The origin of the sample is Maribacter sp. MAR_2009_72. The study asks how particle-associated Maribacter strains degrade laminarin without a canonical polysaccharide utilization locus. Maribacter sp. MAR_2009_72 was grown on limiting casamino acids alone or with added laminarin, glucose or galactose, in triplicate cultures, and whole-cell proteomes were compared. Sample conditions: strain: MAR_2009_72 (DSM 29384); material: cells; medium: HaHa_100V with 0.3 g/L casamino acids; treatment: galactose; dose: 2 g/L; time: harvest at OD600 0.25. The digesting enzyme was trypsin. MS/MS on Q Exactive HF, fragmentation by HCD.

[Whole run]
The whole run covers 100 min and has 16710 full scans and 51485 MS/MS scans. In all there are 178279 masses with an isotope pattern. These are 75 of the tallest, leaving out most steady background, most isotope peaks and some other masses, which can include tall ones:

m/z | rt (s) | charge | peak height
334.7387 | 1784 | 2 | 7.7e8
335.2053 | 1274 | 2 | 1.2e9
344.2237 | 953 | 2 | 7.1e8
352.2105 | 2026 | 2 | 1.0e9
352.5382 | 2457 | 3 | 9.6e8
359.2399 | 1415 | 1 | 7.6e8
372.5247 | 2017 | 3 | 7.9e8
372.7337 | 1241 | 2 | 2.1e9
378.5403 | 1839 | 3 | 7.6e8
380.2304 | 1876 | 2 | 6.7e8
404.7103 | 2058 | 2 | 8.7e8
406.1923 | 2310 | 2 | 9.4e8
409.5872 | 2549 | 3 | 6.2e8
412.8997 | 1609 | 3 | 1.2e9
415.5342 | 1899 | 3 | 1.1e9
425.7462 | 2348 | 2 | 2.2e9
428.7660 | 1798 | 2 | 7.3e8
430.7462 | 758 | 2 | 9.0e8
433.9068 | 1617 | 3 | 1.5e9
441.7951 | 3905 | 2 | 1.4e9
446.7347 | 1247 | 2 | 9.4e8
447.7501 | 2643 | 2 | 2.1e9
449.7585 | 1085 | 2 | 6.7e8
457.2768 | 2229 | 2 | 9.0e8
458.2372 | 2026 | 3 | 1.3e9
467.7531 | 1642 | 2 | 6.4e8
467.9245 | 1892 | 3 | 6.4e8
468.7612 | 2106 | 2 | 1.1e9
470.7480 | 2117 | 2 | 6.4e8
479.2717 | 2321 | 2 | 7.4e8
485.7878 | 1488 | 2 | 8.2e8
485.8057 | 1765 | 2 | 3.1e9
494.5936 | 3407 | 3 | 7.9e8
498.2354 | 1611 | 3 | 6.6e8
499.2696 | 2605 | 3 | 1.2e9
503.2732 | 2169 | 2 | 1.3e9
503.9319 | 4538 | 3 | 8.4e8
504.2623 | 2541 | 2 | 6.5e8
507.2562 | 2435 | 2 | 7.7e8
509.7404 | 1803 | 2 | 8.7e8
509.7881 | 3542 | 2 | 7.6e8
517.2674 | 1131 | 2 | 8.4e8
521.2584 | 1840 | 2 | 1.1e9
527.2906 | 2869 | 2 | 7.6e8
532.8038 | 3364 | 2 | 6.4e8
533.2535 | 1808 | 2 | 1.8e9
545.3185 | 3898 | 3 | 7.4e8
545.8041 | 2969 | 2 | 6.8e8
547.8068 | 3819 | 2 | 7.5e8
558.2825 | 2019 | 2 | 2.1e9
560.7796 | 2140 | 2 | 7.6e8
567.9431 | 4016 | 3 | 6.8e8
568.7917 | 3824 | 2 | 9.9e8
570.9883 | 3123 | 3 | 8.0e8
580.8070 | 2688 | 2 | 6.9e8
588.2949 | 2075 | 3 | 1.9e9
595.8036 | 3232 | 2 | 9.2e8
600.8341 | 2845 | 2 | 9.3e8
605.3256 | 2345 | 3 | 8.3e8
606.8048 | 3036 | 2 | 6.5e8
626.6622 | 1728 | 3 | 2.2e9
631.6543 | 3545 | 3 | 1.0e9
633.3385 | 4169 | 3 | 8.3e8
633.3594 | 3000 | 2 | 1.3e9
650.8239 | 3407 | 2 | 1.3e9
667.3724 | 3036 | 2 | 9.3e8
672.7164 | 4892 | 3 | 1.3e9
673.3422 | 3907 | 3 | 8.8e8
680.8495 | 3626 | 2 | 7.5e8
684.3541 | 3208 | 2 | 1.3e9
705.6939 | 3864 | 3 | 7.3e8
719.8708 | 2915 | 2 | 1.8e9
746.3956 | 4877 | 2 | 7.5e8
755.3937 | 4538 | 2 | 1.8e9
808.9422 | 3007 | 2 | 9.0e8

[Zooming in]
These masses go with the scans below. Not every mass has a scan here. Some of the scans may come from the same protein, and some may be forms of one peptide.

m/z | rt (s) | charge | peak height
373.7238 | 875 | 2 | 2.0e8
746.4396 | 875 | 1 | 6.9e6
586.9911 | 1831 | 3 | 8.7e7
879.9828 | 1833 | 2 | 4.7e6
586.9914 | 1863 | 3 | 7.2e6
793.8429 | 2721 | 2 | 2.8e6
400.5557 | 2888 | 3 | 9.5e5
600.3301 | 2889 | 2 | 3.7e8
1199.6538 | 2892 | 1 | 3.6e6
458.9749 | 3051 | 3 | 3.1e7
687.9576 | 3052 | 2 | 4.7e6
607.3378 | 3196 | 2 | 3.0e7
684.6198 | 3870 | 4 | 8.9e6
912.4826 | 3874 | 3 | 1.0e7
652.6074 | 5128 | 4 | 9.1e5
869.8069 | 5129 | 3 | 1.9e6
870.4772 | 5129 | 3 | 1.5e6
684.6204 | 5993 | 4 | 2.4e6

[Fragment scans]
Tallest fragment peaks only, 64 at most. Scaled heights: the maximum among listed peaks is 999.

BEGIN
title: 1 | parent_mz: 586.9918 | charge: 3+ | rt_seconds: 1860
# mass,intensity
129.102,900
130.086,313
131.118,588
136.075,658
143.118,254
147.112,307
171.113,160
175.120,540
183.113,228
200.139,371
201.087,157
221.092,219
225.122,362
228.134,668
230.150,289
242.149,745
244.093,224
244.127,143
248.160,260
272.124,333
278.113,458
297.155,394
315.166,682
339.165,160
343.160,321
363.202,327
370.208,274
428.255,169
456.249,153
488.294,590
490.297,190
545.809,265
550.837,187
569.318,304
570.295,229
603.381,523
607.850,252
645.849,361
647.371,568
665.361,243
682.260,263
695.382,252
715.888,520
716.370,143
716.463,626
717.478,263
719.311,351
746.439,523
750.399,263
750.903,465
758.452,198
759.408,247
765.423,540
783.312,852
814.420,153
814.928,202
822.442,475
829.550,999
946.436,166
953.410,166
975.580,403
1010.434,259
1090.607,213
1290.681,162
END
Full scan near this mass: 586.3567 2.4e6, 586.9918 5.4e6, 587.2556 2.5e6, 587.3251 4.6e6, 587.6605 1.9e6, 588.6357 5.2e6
Assignments: 147.112: y1, 248.160: y2, 647.371: y7, 746.439: y8, 975.580: y10, 488.294: y10^2, 1090.607: y11, 545.809: y11^2, 1290.681: y13, 645.849: y13^2, 695.382: y14^2, 759.408: y15^2, 242.149: b2, 370.208: b3, 129.102: y1-H2O, 130.086: y1-NH3, 230.150: y2-H2O, 750.399: y15-H2O^2, 750.903: y15-NH3^2, 814.928: y16-NH3^2, 225.122: b2-NH3
Rank 1: LQQVAEDTKVGGATLTK, probability 0.99
Likely co-fragmented peptide: YGGITNMM[Oxidation]DR [z=2] - 175.120: y1, 221.092: b2, 278.113: b3, 682.260: y5, 783.312: y6, 953.410: y8, 1010.434: y9

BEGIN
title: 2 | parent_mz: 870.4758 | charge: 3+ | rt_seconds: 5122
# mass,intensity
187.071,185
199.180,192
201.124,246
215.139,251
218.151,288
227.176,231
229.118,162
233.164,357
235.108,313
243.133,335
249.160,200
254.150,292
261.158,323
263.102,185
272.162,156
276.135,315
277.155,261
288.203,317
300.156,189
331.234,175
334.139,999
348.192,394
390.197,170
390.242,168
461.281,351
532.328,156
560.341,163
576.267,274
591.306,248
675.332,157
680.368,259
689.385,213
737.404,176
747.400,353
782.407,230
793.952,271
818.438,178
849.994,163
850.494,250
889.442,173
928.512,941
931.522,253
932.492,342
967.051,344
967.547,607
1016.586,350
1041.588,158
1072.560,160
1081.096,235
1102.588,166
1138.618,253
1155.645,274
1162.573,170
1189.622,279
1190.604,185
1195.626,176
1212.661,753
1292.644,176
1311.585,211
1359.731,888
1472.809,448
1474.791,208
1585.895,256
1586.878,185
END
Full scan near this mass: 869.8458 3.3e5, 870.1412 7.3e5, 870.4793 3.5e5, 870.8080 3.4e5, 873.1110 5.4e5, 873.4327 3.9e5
Assignments: 218.151: y2, 331.234: y3, 928.512: y8, 1041.588: y9, 1155.645: y10, 1212.661: y11, 1359.731: y12, 680.368: y12^2, 1472.809: y13, 1585.895: y14, 849.994: y15^2, 931.522: y16^2, 967.051: y17^2, 1016.586: y18^2, 1081.096: y19^2, 187.071: b2, 334.139: b3, 576.267: b5, 675.332: b6, 1195.626: b21^2, 201.124: y2-NH3, 1138.618: y10-NH3, 199.180: int LL-CO, 215.139: int LE-CO, 227.176: int LL, 229.118: int EV, 233.164: int FL-CO, 235.108: int AY, 243.133: int LE, 249.160: int YL-CO, 261.158: int FL, 263.102: int DF, 277.155: int YL, 300.156: int EVA, 348.192: int AYL, 390.242: int YLL, 850.494: y15^2 isotope, 967.547: y17^2 isotope
Rank 1: ADFLEVAYLLIFGNLPNKEELAK at M+2, probability 0.99

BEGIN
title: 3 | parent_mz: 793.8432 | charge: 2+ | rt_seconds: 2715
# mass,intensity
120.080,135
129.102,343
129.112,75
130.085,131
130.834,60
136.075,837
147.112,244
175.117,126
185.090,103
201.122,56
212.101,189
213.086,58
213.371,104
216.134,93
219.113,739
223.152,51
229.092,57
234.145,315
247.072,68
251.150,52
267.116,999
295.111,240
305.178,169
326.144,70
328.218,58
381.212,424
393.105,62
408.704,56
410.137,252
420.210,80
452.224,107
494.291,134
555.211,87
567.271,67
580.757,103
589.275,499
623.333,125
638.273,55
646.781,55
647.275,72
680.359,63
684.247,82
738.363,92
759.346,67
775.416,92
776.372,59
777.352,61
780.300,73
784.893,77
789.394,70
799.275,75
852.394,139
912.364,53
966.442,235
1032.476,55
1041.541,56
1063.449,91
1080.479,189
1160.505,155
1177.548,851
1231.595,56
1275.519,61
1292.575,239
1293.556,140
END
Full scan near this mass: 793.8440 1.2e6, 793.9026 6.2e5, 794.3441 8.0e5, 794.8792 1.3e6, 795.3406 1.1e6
Assignments: 147.112: y1, 234.145: y2, 381.212: y3, 494.291: y4, 623.333: y5, 738.363: y6, 852.394: y7, 966.442: y8, 1080.479: y9, 1177.548: y10, 589.275: y10^2, 1292.575: y11, 646.781: y11^2, 295.111: b2, 410.137: b3, 129.102: y1-H2O, 130.085: y1-NH3, 216.134: y2-H2O, 1063.449: y9-NH3, 1160.505: y10-NH3, 580.757: y10-NH3^2, 1275.519: y11-NH3, 638.273: y11-NH3^2, 267.116: a2, 185.090: int DP-CO, 212.101: int PN, 213.086: int DP, 229.092: int NN, 247.072: int MD, 326.144: int PNN, 555.211: int PNNND, 120.080: F immonium, 136.075: Y immonium
Rank 1: YMDPNNNDEIFSK, probability 0.99

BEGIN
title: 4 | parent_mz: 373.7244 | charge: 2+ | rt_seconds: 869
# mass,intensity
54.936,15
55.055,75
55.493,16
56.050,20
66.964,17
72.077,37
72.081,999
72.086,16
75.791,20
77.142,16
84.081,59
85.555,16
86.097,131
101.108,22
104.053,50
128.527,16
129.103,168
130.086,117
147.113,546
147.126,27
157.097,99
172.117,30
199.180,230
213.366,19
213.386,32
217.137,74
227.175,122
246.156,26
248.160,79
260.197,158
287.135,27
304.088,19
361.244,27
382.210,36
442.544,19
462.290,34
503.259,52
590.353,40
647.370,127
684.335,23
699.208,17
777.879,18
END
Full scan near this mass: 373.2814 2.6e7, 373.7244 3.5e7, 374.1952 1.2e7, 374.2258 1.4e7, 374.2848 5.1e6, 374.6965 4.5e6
Compared with scan 1, this peptide measures about 1012.52 Da lighter. Shared peaks include that scan's y1, y2 and y7.
Assignments: 147.113: y1, 248.160: y2, 361.244: y3, 462.290: y4, 590.353: y6, 647.370: y7, 157.097: b2, 130.086: y1-NH3, 129.103: a2, 287.135: int GGAT, 72.081: V immonium, 84.081: K-NH3 immonium, 86.097: L/I immonium, 101.108: K immonium
Rank 1: VGGATLTK, probability 0.99

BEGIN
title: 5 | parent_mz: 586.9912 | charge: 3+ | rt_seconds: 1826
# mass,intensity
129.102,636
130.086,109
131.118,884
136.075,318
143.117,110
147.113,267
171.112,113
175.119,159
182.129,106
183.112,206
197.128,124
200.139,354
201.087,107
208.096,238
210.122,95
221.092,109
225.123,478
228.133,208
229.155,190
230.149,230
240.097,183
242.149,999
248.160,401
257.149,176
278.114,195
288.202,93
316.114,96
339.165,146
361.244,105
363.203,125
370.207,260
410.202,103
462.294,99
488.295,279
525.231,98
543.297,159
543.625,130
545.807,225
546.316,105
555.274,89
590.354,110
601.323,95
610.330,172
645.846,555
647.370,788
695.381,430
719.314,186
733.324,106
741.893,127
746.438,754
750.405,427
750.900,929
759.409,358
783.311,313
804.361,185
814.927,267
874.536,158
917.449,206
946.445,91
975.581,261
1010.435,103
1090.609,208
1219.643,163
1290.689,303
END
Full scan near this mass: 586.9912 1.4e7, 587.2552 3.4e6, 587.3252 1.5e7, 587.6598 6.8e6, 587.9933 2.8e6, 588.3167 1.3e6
The same precursor as scan 1. Recurring here: scan 1's y10, y10^2, y11, y11^2, y13, y13^2, y14^2 and y15^2.
Assignments: 147.113: y1, 248.160: y2, 361.244: y3, 462.294: y4, 590.354: y6, 647.370: y7, 746.438: y8, 874.536: y9, 975.581: y10, 488.295: y10^2, 1090.609: y11, 545.807: y11^2, 1219.643: y12, 610.330: y12^2, 1290.689: y13, 645.846: y13^2, 695.381: y14^2, 759.409: y15^2, 242.149: b2, 370.207: b3, 129.102: y1-H2O, 130.086: y1-NH3, 230.149: y2-H2O, 601.323: y12-H2O^2, 750.405: y15-H2O^2, 750.900: y15-NH3^2, 814.927: y16-NH3^2, 225.123: b2-NH3, 143.117: int VA-CO, 171.112: int VA, 200.139: int QV-CO, 201.087: int AE, 228.133: int QV, 316.114: int AED
Rank 1: LQQVAEDTKVGGATLTK, probability 0.99

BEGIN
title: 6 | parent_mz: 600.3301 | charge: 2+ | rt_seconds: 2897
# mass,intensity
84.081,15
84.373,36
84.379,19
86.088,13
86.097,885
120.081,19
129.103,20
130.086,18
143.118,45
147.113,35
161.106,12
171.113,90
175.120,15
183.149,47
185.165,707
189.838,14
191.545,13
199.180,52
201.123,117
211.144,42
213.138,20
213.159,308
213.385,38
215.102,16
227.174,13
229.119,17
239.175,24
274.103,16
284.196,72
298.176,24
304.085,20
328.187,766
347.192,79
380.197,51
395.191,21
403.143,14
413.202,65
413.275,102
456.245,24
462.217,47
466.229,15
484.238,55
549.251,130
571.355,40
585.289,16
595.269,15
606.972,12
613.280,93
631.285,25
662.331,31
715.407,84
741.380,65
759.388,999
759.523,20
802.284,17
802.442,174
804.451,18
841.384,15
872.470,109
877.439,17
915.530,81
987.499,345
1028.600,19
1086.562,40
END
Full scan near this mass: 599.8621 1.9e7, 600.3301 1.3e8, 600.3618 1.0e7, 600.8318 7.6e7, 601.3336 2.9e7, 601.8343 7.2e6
Assignments: 147.113: y1, 347.192: y3, 462.217: y4, 549.251: y5, 662.331: y6, 759.388: y7, 380.197: y7^2, 872.470: y8, 987.499: y9, 1086.562: y10, 213.159: b2, 328.187: b3, 129.103: y1-H2O, 130.086: y1-NH3, 741.380: y7-H2O, 185.165: a2, 183.149: int IP-CO, 201.123: int LS, 211.144: int IP, 215.102: int VD, 229.119: int DI, 274.103: int SDA, 298.176: int PLS, 403.143: int SDAE, 413.202: int PLSD, 484.238: int PLSDA, 613.280: int PLSDAE, 84.081: K-NH3 immonium, 86.097: L/I immonium
Rank 1: IVDIPLSDAEK, probability 0.99

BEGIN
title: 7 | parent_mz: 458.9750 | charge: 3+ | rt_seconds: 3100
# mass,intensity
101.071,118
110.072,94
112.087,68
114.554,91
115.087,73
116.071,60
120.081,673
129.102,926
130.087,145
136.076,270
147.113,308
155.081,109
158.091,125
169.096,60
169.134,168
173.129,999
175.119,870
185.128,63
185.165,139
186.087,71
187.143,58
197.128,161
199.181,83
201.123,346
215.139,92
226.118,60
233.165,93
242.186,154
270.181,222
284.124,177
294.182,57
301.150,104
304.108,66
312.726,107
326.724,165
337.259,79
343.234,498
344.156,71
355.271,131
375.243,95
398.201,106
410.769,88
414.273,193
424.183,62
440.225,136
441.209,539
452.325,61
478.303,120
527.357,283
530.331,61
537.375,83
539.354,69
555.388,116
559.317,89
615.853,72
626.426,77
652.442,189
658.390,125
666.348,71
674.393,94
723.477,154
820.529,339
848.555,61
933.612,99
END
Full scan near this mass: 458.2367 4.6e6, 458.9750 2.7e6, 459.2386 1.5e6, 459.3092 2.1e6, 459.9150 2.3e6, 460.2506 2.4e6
Assignments: 147.113: y1, 343.234: y3, 414.273: y4, 527.357: y5, 626.426: y6, 723.477: y7, 820.529: y8, 410.769: y8^2, 933.612: y9, 201.123: b2, 555.388: b5, 652.442: b6, 326.724: b6^2, 848.555: b8, 129.102: y1-H2O, 130.087: y1-NH3, 537.375: b5-H2O, 173.129: a2, 294.182: int PPV, 355.271: int LKL, 452.325: int LKLP, 478.303: int PPVLA
Rank 1: TVLKLPPVLAPVK, probability 0.99

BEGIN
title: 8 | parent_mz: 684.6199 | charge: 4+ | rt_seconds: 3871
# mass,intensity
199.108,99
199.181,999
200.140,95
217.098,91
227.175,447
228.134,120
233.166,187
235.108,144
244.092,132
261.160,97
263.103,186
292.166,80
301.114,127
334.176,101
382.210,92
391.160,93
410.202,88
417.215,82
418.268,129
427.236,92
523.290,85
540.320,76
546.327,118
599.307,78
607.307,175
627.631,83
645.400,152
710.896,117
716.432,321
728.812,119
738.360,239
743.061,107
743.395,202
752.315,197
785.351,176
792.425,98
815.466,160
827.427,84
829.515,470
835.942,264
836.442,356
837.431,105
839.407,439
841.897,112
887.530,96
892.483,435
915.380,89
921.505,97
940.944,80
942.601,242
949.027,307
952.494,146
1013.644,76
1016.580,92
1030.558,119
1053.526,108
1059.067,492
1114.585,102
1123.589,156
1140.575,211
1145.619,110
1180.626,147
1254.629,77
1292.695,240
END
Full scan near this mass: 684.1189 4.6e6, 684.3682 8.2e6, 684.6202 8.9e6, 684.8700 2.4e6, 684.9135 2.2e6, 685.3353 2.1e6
Assignments: 418.268: y4, 546.327: y5, 645.400: y6, 887.530: y8, 1016.580: y9, 1145.619: y10, 1292.695: y11, 710.896: y12^2, 792.425: y13^2, 835.942: y14^2, 892.483: y15^2, 949.027: y16^2, 1030.558: y17^2, 1059.067: y18^2, 1180.626: y20^2, 836.442: y21^3, 227.175: b2, 827.427: y14-NH3^2, 1114.585: y19-NH3^2, 199.181: a2, 200.140: int VQ-CO, 228.134: int VQ, 233.166: int LF-CO, 235.108: int FD-CO, 244.092: int DQ, 261.160: int LF, 263.103: int FD, 292.166: int YK, 301.114: int DQG, 334.176: int GYI, 391.160: int FDQ
Rank 1: ILFDQGYILSYKFEENKVQGTIK at M+2, probability 0.98

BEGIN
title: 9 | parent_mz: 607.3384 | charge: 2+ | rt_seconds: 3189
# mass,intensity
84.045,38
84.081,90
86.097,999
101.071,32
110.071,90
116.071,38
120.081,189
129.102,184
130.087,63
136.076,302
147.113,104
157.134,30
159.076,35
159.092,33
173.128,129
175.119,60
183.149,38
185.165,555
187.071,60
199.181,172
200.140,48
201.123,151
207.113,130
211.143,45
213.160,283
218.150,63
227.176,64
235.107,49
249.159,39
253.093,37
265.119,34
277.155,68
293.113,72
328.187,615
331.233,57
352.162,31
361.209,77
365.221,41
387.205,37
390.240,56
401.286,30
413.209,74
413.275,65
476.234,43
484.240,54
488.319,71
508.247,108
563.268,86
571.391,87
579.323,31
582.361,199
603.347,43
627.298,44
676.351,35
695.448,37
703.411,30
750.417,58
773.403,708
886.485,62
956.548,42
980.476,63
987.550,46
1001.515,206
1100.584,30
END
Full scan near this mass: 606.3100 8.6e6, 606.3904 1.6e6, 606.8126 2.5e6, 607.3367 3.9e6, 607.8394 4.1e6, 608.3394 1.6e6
Compared with scan 6, the neutral mass is about 14.02 Da heavier. Shared peaks include that scan's b2, b3 and y1. Shifted by that mass: that scan's y3 to 361.209, y4 to 476.234, y5 to 563.268, y6 to 676.351, y7 to 773.403.
Assignments: 147.113: y1, 361.209: y3, 476.234: y4, 563.268: y5, 676.351: y6, 773.403: y7, 387.205: y7^2, 886.485: y8, 1001.515: y9, 1100.584: y10, 213.160: b2, 328.187: b3, 129.102: y1-H2O, 130.087: y1-NH3, 185.165: a2, 159.076: int DA-CO, 173.128: int LS-CO, 183.149: int IP-CO, 187.071: int DA, 201.123: int LS, 211.143: int IP, 484.240: int PLSDA, 627.298: int PLSDAE[Methyl], 84.081: K-NH3 immonium, 86.097: L/I immonium
Rank 1: IVDIPLSDAE[Methyl]K, probability 0.85

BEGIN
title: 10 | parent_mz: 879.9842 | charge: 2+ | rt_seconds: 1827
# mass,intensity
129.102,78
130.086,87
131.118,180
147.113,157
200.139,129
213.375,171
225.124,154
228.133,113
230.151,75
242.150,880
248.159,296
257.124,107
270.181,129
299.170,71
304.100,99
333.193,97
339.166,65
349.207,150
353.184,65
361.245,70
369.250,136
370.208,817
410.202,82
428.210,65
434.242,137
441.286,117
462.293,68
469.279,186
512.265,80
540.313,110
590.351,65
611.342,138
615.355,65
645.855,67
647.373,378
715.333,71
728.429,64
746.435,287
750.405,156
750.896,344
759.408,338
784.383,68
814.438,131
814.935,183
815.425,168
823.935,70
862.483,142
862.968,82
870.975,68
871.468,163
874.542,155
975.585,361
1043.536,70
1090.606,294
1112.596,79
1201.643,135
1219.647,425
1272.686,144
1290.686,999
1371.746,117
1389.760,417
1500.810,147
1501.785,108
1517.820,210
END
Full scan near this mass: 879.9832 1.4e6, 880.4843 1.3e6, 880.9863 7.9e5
Same neutral mass as scan 1, in a different charge state. Shared peaks include that scan's y2, y7, y8, y10, y11, y13, y13^2 and y15^2.
Assignments: 147.113: y1, 248.159: y2, 361.245: y3, 462.293: y4, 590.351: y6, 647.373: y7, 746.435: y8, 874.542: y9, 975.585: y10, 1090.606: y11, 1219.647: y12, 1290.686: y13, 645.855: y13^2, 1389.760: y14, 1517.820: y15, 759.408: y15^2, 242.150: b2, 370.208: b3, 469.279: b4, 540.313: b5, 784.383: b7, 1112.596: b10, 129.102: y1-H2O, 130.086: y1-NH3, 230.151: y2-H2O, 728.429: y8-H2O, 1201.643: y12-H2O, 1272.686: y13-H2O, 1371.746: y14-H2O, 1500.810: y15-NH3, 750.405: y15-H2O^2, 750.896: y15-NH3^2, 814.438: y16-H2O^2, 814.935: y16-NH3^2, 225.124: b2-NH3, 353.184: b3-NH3, 870.975: precursor-H2O^2, 871.468: precursor-NH3^2, 200.139: int QV-CO, 228.133: int QV, 257.124: int QQ, 299.170: int QVA
Rank 1: LQQVAEDTKVGGATLTK, probability 0.99

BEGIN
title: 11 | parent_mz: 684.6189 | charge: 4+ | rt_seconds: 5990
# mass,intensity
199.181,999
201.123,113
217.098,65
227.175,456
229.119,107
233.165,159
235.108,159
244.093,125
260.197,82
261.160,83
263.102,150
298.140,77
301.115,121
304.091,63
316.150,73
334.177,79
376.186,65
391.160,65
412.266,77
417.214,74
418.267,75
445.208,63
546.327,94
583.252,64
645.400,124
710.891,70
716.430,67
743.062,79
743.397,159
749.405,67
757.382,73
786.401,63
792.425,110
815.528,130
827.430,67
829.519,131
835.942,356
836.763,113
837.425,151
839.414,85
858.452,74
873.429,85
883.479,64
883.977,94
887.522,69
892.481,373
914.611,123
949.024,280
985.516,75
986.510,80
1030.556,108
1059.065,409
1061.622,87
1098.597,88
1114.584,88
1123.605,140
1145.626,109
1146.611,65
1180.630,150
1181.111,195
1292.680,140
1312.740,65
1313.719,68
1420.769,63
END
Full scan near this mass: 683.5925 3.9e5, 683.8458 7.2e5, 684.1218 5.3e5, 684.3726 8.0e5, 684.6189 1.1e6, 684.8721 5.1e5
Assignments: 260.197: y2, 418.267: y4, 546.327: y5, 645.400: y6, 887.522: y8, 1145.626: y10, 1292.680: y11, 1420.769: y12, 710.891: y12^2, 792.425: y13^2, 835.942: y14^2, 892.481: y15^2, 949.024: y16^2, 1030.556: y17^2, 1059.065: y18^2, 1180.630: y20^2, 227.175: b2, 837.425: b7, 201.123: y4-NH3^2, 827.430: y14-NH3^2, 883.479: y15-H2O^2, 883.977: y15-NH3^2, 1114.584: y19-NH3^2, 786.401: b13-NH3^2, 199.181: a2, 233.165: int LF-CO, 235.108: int FD-CO, 244.093: int DQ, 261.160: int LF, 263.102: int FD, 301.115: int DQG, 334.177: int GYI, 376.186: int LFD, 391.160: int FDQ
Rank 1: ILFDQGYILSYKFEENKVQGTIK at M+2, probability 0.98

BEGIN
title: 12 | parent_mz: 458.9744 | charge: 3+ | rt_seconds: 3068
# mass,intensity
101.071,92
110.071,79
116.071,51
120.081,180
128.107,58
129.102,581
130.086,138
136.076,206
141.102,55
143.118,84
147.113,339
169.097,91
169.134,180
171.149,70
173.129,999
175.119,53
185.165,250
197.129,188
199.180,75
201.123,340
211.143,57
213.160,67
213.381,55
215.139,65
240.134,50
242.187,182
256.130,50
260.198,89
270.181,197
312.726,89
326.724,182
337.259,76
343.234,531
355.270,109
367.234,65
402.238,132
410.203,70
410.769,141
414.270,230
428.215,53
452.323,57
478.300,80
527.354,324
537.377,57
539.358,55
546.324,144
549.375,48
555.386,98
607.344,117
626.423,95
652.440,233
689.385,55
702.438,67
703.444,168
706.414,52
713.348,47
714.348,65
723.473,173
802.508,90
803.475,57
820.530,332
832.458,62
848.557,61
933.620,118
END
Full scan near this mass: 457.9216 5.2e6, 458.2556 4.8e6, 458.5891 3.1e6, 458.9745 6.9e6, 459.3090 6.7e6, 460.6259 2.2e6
Same precursor as scan 7. Recurring here: that scan's y3, y4, y5, y6, y7, y8, y8^2 and y9.
Assignments: 147.113: y1, 343.234: y3, 414.270: y4, 527.354: y5, 626.423: y6, 723.473: y7, 820.530: y8, 410.769: y8^2, 933.620: y9, 201.123: b2, 555.386: b5, 652.440: b6, 326.724: b6^2, 848.557: b8, 129.102: y1-H2O, 130.086: y1-NH3, 537.377: b5-H2O, 173.129: a2, 141.102: int AP-CO, 169.097: int AP, 169.134: int PV-CO, 185.165: int VL-CO, 197.129: int PV, 211.143: int LP, 213.160: int VL, 242.187: int LK, 355.270: int LKL, 452.323: int LKLP, 478.300: int PPVLA
Rank 1: TVLKLPPVLAPVK, probability 0.99

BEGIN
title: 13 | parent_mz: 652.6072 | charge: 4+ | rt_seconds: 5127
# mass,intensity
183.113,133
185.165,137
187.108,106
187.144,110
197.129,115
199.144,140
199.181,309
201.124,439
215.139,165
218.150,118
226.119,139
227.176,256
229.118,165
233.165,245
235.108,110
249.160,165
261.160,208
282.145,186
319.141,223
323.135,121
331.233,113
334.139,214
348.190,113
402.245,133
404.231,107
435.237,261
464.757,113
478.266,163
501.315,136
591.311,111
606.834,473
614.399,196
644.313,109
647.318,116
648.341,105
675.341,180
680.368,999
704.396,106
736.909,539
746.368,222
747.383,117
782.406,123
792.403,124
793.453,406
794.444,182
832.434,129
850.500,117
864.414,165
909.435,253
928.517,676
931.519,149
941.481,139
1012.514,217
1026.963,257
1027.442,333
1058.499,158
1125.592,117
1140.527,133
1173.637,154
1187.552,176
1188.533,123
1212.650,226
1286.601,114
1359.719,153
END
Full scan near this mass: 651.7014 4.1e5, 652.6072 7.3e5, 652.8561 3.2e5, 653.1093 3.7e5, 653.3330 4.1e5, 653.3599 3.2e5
Assignments: 218.150: y2, 331.233: y3, 928.517: y8, 464.757: y8^2, 1212.650: y11, 606.834: y11^2, 1359.719: y12, 680.368: y12^2, 736.909: y13^2, 793.453: y14^2, 931.519: y16^2, 334.139: b3, 675.341: b6, 746.368: b7, 909.435: b8, 201.124: y2-NH3, 648.341: precursor-NH3^4, 199.181: int LL-CO, 227.176: int LL, 229.118: int EV, 233.165: int FL-CO, 235.108: int AY, 261.160: int FL, 319.141: int FGN, 348.190: int AYL
Rank 1: ADFLEVAYLLIFGNLPNKEELAK, probability 0.99

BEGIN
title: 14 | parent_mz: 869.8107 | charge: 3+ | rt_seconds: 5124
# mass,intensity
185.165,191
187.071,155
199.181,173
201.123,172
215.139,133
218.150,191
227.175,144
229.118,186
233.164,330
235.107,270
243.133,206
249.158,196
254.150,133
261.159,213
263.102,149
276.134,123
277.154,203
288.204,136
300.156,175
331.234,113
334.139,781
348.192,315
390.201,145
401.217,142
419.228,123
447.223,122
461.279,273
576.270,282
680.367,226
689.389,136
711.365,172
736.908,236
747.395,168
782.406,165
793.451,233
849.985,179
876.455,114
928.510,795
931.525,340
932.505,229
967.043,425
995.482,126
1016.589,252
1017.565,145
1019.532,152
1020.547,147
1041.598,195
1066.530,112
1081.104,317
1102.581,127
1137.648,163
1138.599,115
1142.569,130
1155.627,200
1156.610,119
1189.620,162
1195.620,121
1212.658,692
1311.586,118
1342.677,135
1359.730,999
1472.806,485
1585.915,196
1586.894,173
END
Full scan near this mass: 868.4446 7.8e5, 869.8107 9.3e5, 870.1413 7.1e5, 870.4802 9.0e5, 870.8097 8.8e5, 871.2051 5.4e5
The same neutral mass as scan 13, at another charge and at about the same time. Recurring here: scan 13's y3, y8, y11, y12, y12^2, y13^2, y14^2 and y16^2.
Assignments: 218.150: y2, 331.234: y3, 928.510: y8, 1041.598: y9, 1155.627: y10, 1212.658: y11, 1359.730: y12, 680.367: y12^2, 1472.806: y13, 736.908: y13^2, 1585.915: y14, 793.451: y14^2, 849.985: y15^2, 931.525: y16^2, 967.043: y17^2, 1016.589: y18^2, 1081.104: y19^2, 1137.648: y20^2, 187.071: b2, 334.139: b3, 447.223: b4, 576.270: b5, 1195.620: b21^2, 201.123: y2-NH3, 1138.599: y10-NH3, 419.228: a4, 199.181: int LL-CO, 215.139: int LE-CO, 227.175: int LL, 229.118: int EV, 233.164: int FL-CO, 235.107: int AY, 243.133: int LE, 249.158: int YL-CO, 261.159: int FL, 263.102: int DF, 277.154: int YL, 300.156: int EVA, 348.192: int AYL, 390.201: int FLE, 461.279: int AYLL, 711.365: int PNKEEL
Rank 1: ADFLEVAYLLIFGNLPNKEELAK, probability 0.99

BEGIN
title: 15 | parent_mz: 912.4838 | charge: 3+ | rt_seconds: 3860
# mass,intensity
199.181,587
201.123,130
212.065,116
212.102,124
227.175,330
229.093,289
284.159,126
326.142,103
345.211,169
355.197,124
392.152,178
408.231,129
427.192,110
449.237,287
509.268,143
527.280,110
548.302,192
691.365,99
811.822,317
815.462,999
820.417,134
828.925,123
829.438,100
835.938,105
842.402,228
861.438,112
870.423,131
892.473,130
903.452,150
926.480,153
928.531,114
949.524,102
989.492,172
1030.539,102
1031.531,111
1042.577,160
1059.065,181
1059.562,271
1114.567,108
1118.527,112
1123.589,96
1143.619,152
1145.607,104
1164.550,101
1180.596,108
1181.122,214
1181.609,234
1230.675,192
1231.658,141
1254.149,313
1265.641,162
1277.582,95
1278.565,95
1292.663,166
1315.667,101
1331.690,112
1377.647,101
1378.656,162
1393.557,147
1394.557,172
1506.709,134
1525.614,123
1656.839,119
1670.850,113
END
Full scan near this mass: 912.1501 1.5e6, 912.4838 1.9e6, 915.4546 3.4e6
Assignments: 1145.607: y10, 1292.663: y11, 1670.850: y14, 835.938: y14^2, 892.473: y15^2, 1030.539: y17^2, 1059.065: y18^2, 1180.596: y20^2, 1254.149: y21^2, 227.175: b2, 201.123: y4-NH3^2, 1114.567: y19-NH3^2, 199.181: a2, 1059.562: y18^2 isotope
Rank 1: ILFDQGYILSYKFEENKVQGTIK at M+2, probability 0.70; alternatively ILFDQ[Deamidated]GYILSYKFEENKVQGTIK at M+1, probability 0.20

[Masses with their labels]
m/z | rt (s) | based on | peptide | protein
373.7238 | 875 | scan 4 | VGGATLTK | mdh
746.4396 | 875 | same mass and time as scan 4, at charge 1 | VGGATLTK | mdh
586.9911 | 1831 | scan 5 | LQQVAEDTKVGGATLTK | mdh
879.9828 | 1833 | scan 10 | LQQVAEDTKVGGATLTK | mdh
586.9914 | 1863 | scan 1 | LQQVAEDTKVGGATLTK | mdh
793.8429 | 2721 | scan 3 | YMDPNNNDEIFSK | -
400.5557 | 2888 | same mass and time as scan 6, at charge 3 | IVDIPLSDAEK | mdh
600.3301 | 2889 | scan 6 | IVDIPLSDAEK | mdh
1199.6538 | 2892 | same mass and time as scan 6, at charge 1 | IVDIPLSDAEK | mdh
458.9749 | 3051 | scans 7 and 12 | TVLKLPPVLAPVK | -
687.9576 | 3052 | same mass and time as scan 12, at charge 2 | TVLKLPPVLAPVK | -
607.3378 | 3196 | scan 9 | IVDIPLSDAE[Methyl]K | mdh
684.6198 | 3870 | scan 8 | ILFDQGYILSYKFEENKVQGTIK at M+2 | -
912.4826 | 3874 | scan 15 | ILFDQGYILSYKFEENKVQGTIK at M+2 (uncertain) | -
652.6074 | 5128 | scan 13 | ADFLEVAYLLIFGNLPNKEELAK | -
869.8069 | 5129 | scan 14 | ADFLEVAYLLIFGNLPNKEELAK | -
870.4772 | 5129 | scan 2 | ADFLEVAYLLIFGNLPNKEELAK at M+2 | -
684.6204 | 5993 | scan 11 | ILFDQGYILSYKFEENKVQGTIK at M+2 | -

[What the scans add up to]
- Scans 1, 4, 5, 6, 9 and 10: 3 peptides of Malate dehydrogenase (mdh, A0A223V1H0, Maribacter cobaltidurans). These scans cover residues 203-219 and 279-289 of its 308 residues.